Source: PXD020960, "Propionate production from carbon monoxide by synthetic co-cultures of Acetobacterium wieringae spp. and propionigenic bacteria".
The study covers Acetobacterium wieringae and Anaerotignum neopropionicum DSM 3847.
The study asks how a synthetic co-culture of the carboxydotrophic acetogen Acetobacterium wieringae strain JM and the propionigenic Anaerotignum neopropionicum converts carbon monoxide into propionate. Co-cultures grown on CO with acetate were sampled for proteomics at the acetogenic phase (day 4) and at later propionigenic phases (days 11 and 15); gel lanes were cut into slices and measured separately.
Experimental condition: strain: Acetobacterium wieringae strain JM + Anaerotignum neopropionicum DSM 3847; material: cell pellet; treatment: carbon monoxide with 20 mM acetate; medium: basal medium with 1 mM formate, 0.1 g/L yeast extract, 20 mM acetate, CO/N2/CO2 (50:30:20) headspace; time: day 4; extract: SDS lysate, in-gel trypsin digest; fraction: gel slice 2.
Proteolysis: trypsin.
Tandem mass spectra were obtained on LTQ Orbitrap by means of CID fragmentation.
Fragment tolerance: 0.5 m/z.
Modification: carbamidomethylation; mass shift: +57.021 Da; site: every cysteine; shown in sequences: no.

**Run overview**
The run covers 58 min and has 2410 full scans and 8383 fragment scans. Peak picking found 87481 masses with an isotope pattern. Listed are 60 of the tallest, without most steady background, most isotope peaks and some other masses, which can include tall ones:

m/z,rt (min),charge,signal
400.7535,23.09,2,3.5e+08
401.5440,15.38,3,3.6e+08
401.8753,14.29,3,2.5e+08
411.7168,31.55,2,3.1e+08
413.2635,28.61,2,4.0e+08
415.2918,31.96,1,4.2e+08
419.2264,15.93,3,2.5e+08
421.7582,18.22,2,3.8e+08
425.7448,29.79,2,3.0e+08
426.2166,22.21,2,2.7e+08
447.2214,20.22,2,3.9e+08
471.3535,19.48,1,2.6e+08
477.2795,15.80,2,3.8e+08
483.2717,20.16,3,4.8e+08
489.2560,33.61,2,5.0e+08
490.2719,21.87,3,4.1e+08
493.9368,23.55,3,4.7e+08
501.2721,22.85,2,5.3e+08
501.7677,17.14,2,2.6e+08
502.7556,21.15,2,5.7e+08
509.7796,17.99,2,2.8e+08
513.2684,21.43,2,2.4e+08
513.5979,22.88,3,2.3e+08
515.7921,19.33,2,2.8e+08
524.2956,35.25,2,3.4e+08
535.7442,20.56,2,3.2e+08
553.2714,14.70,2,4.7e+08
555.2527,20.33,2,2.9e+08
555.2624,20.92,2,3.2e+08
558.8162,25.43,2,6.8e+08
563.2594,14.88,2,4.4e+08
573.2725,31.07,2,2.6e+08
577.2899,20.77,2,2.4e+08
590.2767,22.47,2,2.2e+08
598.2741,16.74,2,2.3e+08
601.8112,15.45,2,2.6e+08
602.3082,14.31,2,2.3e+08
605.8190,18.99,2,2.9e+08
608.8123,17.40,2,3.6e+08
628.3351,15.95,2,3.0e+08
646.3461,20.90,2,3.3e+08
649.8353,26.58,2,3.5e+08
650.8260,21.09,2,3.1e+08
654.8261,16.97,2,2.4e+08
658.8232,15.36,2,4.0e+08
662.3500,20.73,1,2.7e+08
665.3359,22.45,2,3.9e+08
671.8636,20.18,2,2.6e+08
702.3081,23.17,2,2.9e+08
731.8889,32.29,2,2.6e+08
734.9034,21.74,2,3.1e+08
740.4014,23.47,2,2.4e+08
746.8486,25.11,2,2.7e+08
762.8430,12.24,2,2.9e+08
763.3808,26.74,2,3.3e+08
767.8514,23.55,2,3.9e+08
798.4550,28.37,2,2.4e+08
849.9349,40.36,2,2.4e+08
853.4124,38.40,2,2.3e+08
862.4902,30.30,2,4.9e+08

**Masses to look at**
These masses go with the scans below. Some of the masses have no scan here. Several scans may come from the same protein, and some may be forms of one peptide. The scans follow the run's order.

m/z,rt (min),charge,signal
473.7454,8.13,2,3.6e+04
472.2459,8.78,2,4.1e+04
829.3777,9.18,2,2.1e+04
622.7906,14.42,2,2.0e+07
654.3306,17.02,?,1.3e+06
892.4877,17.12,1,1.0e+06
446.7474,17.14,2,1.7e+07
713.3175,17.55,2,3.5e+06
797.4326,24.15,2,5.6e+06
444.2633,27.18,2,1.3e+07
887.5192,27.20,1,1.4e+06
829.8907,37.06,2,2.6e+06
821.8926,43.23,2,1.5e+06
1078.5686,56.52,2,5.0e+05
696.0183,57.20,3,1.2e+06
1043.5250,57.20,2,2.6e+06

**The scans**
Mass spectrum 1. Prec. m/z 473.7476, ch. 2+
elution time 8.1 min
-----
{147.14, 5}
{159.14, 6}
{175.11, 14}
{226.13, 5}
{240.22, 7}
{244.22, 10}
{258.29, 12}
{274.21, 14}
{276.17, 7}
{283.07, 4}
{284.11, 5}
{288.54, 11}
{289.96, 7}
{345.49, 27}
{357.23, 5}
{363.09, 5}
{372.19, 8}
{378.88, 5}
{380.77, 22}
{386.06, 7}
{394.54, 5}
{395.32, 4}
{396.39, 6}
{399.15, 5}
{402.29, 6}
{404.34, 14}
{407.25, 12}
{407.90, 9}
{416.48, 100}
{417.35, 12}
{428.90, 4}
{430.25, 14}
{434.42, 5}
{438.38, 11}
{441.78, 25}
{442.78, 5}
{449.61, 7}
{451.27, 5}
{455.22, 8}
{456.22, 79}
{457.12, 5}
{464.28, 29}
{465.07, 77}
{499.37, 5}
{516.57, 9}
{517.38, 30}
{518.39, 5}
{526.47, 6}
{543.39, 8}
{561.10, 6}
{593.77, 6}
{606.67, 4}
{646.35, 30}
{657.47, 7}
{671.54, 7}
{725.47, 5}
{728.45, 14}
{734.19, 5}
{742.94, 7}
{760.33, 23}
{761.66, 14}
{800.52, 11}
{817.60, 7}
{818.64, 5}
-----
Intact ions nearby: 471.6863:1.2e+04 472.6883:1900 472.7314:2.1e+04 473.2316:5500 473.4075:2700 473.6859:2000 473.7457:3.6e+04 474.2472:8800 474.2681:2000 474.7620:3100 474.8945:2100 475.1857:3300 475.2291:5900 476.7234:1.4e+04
Possible identities:
  DANELKEK, 99%
Explained peaks:
  147.14 y1 +K
  276.17 y2 +E
  404.34 y3 +K
  517.38 y4 +L
  646.35 y5 +E
  760.33 y6 +N
  380.77 y6^2
  416.48 y7^2 +A
  430.25 b4
  543.39 b5 +L
  671.54 b6 +K
  800.52 b7 +E
  258.29 y2-H2O
  499.37 y4-H2O
  283.07 b3-H2O
  284.11 b3-NH3
  159.14 a2
  465.07 precursor-H2O^2
  518.39 y4 iso1

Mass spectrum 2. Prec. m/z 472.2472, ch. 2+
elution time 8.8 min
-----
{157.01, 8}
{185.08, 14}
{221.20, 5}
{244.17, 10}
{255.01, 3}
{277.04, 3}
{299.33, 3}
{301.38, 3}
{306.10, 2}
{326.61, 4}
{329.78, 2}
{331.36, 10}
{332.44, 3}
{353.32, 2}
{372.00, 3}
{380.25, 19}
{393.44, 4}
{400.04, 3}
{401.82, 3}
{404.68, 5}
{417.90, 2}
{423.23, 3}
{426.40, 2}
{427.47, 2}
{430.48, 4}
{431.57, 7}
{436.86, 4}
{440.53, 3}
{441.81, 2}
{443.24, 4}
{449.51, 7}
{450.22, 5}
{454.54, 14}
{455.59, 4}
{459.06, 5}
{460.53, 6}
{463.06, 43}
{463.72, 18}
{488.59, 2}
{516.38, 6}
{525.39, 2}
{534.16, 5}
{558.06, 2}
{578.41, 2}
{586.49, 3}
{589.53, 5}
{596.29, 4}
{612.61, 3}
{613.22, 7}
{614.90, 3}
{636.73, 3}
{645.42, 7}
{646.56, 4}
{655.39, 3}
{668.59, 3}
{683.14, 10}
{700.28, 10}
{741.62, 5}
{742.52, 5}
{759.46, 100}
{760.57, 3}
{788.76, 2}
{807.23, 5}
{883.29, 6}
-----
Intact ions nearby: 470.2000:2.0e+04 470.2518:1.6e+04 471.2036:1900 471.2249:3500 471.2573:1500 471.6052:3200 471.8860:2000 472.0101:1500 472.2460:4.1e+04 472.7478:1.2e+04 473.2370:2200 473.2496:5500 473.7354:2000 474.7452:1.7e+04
Possible identities:
  ALNENASPK, 99%
Explained peaks:
  244.17 y2 +PK
  331.36 y3 +S
  516.38 y5 +NA
  645.42 y6 +E
  759.46 y7 +N
  380.25 y7^2
  185.08 b2 +AL
  299.33 b3 +N
  613.22 b6 +ENA
  700.28 b7 +S
  596.29 b6-NH3
  463.06 precursor-H2O^2
  646.56 y6 iso1
  760.57 y7 iso1

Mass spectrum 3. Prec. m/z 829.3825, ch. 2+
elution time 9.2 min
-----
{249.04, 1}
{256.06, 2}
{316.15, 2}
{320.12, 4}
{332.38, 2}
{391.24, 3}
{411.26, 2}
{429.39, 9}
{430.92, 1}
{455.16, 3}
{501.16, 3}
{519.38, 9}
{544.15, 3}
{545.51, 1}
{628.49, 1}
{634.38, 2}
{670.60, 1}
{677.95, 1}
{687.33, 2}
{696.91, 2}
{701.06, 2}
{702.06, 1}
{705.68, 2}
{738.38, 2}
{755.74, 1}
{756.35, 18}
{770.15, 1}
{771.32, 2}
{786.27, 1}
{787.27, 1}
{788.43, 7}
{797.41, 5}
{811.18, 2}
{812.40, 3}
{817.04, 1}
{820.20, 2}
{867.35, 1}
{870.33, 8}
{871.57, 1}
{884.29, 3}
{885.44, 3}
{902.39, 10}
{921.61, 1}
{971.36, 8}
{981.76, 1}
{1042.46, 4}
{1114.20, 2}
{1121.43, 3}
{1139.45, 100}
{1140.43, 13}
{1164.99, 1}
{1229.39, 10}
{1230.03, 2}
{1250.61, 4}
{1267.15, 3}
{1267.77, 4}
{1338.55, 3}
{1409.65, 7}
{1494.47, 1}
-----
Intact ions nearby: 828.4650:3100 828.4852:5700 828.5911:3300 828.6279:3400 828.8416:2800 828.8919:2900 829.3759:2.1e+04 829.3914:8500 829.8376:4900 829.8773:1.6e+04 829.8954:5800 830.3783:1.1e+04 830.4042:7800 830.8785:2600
Possible identities:
  TM(+15.99)AAQPATNPDDPNAK, 99%
Explained peaks:
  429.39 y4
  544.15 y5 +D
  756.35 y7 +PD
  870.33 y8 +N
  1042.46 y10 +AT
  1139.45 y11 +P
  1267.77 y12 +Q
  634.38 y12^2
  1338.55 y13 +A
  1409.65 y14 +A
  320.12 b3 +TM(+15.99)A
  391.24 b4 +A
  519.38 b5 +Q
  687.33 b7 +PA
  788.43 b8 +T
  902.39 b9 +N
  1229.39 b12 +PDD
  738.38 y7-H2O
  1121.43 y11-H2O
  1250.61 y12-NH3
  501.16 b5-H2O
  884.29 b9-H2O
  885.44 b9-NH3
  1140.43 y11 iso1

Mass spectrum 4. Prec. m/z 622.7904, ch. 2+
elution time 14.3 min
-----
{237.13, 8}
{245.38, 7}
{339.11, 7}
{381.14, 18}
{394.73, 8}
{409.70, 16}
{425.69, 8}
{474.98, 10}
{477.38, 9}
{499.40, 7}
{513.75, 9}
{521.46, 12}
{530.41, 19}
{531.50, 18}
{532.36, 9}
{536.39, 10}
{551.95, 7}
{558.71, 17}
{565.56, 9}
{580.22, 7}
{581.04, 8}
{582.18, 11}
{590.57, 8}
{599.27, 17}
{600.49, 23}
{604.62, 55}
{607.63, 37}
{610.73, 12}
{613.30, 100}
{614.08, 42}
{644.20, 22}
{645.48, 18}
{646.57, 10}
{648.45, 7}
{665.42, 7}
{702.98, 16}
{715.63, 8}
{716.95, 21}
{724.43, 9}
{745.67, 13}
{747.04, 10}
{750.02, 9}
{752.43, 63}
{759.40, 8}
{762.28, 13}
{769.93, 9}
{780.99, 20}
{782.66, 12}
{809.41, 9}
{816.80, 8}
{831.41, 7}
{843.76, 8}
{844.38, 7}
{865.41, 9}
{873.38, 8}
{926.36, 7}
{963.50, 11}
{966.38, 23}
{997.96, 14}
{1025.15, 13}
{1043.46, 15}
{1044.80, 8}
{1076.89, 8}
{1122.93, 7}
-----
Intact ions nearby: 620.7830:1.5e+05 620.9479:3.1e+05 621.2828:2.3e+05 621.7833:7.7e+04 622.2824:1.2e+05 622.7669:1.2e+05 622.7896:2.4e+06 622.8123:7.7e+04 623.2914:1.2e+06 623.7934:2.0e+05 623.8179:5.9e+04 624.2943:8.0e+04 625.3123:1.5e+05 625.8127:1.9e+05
Possible identities: no reliable match

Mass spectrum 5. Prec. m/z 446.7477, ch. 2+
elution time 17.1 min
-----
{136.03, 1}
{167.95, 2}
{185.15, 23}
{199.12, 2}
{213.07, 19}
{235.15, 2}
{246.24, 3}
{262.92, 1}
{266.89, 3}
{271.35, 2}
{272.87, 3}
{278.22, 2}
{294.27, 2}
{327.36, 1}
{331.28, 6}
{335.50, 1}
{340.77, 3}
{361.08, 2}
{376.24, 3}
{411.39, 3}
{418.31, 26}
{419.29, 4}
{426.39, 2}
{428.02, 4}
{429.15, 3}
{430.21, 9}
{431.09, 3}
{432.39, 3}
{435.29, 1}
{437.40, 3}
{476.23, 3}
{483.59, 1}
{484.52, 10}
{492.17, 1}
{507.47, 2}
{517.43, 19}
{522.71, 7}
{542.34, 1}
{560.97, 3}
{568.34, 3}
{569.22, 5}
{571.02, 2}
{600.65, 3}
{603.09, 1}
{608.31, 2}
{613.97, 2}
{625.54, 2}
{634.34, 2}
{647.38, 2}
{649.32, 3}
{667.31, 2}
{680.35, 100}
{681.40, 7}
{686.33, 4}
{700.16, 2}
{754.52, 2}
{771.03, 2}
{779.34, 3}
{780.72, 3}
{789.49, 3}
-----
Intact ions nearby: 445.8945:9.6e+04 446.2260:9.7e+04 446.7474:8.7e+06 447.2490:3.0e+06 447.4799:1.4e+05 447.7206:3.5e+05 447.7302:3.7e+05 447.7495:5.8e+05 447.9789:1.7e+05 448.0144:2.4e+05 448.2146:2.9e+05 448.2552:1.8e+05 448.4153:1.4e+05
Possible identities:
  LVYVGDAR, 99%
Explained peaks:
  246.24 y2 +AR
  361.08 y3 +D
  418.31 y4 +G
  517.43 y5 +V
  680.35 y6 +Y
  779.34 y7 +V
  213.07 b2 +LV
  376.24 b3 +Y
  185.15 a2
  419.29 y4 iso1
  681.40 y6 iso1

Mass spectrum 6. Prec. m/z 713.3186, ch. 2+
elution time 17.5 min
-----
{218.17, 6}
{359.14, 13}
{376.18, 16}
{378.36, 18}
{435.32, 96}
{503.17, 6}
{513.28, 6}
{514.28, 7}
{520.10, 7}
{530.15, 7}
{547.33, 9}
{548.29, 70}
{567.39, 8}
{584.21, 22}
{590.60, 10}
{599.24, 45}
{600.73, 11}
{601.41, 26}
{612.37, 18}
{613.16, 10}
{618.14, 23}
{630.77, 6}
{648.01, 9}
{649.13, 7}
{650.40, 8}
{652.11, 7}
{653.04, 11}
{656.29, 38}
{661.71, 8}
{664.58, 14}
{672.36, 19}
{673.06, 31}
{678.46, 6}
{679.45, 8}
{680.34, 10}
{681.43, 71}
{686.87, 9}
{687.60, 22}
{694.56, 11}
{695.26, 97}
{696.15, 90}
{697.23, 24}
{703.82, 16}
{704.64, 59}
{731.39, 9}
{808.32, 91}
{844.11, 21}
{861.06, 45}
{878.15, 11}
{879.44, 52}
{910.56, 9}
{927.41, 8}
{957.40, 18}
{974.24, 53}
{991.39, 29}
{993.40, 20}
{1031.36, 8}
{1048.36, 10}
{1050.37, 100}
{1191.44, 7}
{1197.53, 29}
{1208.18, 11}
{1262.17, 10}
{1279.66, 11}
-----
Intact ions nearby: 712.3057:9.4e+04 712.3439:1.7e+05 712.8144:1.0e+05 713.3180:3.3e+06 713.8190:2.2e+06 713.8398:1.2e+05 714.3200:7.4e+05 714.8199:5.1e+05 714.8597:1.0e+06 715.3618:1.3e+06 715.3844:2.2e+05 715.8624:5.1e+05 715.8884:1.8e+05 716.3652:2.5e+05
Possible identities:
  NNM(+15.99)GNALM(+15.99)IGCAK, 99%
Explained peaks:
  218.17 y2 +AK
  435.32 y4 +GC
  548.29 y5 +I
  695.26 y6 +M(+15.99)
  808.32 y7 +L
  879.44 y8 +A
  993.40 y9 +N
  1050.37 y10 +G
  1197.53 y11 +M(+15.99)
  599.24 y11^2
  656.29 y12^2 +N
  376.18 b3 +NNM(+15.99)
  618.14 b6 +GNA
  731.39 b7 +L
  991.39 b9 +M(+15.99)I
  1048.36 b10 +G
  359.14 b3-NH3
  530.15 b5-NH3
  1031.36 b10-NH3
  1191.44 b11-NH3
  704.64 precursor-H2O^2

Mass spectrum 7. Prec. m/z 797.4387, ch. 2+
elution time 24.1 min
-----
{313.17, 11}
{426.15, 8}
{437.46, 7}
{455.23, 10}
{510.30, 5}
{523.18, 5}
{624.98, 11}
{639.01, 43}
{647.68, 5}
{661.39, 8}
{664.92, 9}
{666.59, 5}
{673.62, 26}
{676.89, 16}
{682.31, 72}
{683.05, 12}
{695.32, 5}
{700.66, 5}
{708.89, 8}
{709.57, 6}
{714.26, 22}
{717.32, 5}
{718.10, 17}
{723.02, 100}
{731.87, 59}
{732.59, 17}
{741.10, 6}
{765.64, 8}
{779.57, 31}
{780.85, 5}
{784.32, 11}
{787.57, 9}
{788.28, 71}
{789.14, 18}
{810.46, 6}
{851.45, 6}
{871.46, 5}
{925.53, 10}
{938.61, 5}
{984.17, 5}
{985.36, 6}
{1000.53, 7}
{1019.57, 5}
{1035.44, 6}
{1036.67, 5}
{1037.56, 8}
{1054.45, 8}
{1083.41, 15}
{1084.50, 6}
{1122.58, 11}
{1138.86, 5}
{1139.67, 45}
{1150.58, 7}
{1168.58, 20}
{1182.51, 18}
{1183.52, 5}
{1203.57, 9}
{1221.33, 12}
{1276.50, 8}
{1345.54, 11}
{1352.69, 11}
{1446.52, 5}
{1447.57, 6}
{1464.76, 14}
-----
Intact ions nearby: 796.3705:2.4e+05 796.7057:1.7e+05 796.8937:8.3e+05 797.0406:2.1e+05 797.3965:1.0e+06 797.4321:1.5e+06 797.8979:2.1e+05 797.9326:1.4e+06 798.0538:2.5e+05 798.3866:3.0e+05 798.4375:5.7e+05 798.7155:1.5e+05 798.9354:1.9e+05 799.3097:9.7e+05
Possible identities: unidentified

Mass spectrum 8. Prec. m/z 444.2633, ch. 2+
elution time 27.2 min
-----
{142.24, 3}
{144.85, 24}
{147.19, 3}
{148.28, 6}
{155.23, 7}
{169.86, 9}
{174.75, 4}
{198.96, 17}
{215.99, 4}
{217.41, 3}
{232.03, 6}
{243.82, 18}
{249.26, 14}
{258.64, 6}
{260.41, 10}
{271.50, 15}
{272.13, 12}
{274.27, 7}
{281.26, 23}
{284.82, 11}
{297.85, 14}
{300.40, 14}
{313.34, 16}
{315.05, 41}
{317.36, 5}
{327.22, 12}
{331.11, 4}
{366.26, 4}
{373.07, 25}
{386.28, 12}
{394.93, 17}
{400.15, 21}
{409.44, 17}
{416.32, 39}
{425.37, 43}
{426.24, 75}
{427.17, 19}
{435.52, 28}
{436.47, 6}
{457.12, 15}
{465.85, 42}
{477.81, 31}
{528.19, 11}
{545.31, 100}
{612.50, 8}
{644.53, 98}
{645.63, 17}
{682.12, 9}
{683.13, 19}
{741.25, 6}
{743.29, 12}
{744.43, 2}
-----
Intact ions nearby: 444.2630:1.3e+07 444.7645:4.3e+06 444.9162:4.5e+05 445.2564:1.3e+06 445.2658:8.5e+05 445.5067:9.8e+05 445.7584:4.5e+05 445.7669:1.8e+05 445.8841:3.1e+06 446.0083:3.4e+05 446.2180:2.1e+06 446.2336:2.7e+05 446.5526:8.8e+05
Possible identities:
  SGVVGDLLK, 99%
Explained peaks:
  147.19 y1 +K
  373.07 y3 +LL
  545.31 y5 +GD
  644.53 y6 +V
  743.29 y7 +V
  144.85 b2 +SG
  243.82 b3 +V
  400.15 b5 +VG
  741.25 b8 +DLL
  528.19 y5-NH3
  215.99 a3
  645.63 y6 iso1
  744.43 y7 iso1

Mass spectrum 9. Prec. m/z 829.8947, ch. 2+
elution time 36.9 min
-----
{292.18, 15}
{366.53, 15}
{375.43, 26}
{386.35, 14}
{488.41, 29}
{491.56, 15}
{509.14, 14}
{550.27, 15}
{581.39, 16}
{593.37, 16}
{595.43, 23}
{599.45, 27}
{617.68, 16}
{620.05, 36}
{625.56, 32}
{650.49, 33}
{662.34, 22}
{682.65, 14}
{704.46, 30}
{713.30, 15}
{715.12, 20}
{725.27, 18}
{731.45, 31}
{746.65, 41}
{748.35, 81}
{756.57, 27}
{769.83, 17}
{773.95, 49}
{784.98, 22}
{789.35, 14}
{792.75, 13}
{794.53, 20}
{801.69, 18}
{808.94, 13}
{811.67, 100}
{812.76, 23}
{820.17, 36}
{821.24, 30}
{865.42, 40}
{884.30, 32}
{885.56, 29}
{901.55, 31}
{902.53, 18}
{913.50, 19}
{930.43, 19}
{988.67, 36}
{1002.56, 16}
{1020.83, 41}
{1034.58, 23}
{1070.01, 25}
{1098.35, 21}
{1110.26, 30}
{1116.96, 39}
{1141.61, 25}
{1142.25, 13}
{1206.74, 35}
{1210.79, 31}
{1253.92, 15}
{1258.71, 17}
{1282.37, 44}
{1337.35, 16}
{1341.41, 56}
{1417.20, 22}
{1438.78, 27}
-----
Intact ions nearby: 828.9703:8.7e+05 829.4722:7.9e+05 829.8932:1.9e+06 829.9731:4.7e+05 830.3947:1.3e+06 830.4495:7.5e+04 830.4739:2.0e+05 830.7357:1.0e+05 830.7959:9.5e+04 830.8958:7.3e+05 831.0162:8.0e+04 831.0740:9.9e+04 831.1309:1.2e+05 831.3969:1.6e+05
Possible identities:
  FGLAEM(+15.99)EVTDEVFR, 90%
Explained peaks:
  550.27 y4
  865.42 y7 +VTD
  1141.61 y9 +M(+15.99)E
  1341.41 y11 +AE
  756.57 y13^2 +GL
  794.53 b7

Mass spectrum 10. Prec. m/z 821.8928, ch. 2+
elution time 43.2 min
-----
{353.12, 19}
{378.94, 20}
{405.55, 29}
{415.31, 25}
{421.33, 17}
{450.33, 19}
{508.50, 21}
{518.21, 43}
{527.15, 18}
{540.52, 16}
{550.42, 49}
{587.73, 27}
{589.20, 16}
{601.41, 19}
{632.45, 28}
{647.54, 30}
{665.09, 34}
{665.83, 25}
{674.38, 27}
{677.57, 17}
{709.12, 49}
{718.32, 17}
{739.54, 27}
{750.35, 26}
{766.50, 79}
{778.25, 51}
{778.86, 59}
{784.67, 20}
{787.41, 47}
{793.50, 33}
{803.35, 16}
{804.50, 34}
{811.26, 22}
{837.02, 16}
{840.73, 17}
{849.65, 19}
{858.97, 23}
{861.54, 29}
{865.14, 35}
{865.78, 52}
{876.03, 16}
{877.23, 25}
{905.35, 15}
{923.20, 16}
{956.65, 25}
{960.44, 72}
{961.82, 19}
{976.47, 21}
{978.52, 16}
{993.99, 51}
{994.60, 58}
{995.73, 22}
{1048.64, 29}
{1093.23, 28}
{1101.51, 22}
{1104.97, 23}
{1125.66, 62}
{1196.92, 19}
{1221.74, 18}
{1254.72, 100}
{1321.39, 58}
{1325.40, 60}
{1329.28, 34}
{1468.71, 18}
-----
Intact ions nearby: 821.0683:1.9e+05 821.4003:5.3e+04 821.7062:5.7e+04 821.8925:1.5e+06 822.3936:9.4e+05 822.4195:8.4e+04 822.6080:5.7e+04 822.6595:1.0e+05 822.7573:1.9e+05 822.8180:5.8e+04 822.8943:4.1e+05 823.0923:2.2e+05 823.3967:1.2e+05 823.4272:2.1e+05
Relative to scan 9, the neutral mass is about 16.00 Da lighter. Shared peaks include scan 9's y4 and y7. Moved by the same mass: that scan's b7 to 778.25, y9 to 1125.66, y11 to 1325.40.
Possible identities:
  FGLAEMEVTDEVFR, 99%
Explained peaks:
  421.33 y3 +VFR
  550.42 y4 +E
  665.09 y5 +D
  766.50 y6 +T
  865.14 y7 +V
  994.60 y8 +E
  1125.66 y9 +M
  1254.72 y10 +E
  1325.40 y11 +A
  518.21 b5
  778.25 b7 +ME
  877.23 b8 +V
  978.52 b9 +T
  1321.39 b12 +DEV
  1468.71 b13 +F
  976.47 y8-H2O
  960.44 b9-H2O
  995.73 y8 iso1

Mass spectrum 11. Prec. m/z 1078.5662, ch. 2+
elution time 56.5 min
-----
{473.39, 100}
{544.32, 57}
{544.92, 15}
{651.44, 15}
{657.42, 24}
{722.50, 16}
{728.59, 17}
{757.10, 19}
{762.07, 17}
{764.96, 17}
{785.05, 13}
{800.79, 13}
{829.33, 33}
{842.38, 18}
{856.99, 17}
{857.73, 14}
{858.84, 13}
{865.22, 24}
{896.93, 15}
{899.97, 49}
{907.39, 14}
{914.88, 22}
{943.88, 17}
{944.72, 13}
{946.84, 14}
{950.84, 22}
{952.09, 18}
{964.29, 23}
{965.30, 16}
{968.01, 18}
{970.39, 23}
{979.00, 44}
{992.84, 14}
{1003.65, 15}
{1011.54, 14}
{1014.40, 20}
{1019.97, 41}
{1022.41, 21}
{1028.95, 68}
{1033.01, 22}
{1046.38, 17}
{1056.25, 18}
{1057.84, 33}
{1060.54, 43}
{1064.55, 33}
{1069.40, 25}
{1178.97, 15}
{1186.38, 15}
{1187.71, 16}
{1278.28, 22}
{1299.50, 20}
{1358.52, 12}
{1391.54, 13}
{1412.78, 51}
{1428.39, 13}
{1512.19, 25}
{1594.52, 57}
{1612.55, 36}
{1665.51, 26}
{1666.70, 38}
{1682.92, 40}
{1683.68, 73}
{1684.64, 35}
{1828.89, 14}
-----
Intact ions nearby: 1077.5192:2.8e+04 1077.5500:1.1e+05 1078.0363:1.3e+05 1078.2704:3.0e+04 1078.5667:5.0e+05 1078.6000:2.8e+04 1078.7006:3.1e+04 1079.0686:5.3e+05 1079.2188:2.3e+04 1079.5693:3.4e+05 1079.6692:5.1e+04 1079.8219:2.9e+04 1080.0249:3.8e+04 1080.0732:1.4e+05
Possible identities: no reliable match

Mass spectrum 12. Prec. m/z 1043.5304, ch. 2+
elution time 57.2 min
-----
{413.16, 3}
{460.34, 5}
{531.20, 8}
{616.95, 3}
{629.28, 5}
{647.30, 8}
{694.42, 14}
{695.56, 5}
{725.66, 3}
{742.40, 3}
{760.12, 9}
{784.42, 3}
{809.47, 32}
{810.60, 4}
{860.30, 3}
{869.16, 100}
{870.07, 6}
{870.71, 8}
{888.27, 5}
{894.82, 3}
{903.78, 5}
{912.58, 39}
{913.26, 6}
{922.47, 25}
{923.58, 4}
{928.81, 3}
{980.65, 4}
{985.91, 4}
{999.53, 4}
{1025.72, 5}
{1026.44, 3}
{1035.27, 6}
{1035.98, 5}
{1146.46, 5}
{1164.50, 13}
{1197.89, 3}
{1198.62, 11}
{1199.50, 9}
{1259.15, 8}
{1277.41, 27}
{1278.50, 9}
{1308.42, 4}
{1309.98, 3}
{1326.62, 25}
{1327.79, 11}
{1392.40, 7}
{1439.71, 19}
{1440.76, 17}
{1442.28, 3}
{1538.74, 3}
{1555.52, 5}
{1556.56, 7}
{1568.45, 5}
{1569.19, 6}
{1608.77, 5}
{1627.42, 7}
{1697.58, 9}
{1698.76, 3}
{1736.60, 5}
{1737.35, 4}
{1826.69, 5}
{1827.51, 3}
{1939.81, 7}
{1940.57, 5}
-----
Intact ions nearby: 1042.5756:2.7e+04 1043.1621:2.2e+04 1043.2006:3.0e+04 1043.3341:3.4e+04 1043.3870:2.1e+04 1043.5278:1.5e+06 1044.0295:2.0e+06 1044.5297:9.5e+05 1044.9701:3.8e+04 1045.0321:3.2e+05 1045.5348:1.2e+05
Possible identities:
  DFSPAEIQYLIDYAAELK, 90%
Explained peaks:
  460.34 y4
  531.20 y5 +A
  694.42 y6 +Y
  809.47 y7 +D
  922.47 y8 +I
  1198.62 y10 +YL
  1326.62 y11 +Q
  1439.71 y12 +I
  869.16 y15^2 +PAE
  912.58 y16^2 +S
  985.91 y17^2 +F
  647.30 b6
  760.12 b7 +I
  888.27 b8 +Q
  1164.50 b10 +YL
  1277.41 b11 +I
  1392.40 b12 +D
  1555.52 b13 +Y
  1697.58 b15 +AA
  1826.69 b16 +E
  1939.81 b17 +L
  629.28 b6-H2O
  742.40 b7-H2O
  1146.46 b10-H2O
  1538.74 b13-NH3
  1608.77 b14-H2O
  860.30 a8
  695.56 y6 iso1
  810.60 y7 iso1
  923.58 y8 iso1
  1199.50 y10 iso1
  1278.50 b11 iso1
  1327.79 y11 iso1
  1440.76 y12 iso1
  1698.76 b15 iso1
  1827.51 b16 iso1

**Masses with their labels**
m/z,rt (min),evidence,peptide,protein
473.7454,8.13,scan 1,DANELKEK,folD
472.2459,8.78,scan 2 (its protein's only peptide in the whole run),ALNENASPK,MBL fold metallo-hydrolase (A0ABY6HBH0) (rests on one peptide)
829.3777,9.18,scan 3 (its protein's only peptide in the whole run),TM(+15.99)AAQPATNPDDPNAK,misCA (rests on one peptide)
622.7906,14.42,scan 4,unlabelled,-
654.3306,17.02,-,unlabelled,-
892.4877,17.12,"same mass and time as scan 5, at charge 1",LVYVGDAR,argF
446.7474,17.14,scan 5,LVYVGDAR,argF
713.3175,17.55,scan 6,NNM(+15.99)GNALM(+15.99)IGCAK,argF
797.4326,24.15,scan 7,unlabelled,-
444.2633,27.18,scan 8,SGVVGDLLK,argF
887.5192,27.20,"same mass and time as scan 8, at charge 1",SGVVGDLLK,argF
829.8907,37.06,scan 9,FGLAEM(+15.99)EVTDEVFR,argF
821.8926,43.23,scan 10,FGLAEMEVTDEVFR,argF
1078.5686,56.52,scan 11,unlabelled,-
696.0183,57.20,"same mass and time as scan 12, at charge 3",DFSPAEIQYLIDYAAELK,argF
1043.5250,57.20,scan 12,DFSPAEIQYLIDYAAELK,argF

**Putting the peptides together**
- Scans 5, 6, 8, 9, 10 and 12: 5 peptides of Ornithine carbamoyltransferase (argF, A0A5D0WK32). These scans cover residues 13-30, 35-43, 154-174 and 287-300 of its 327 residues.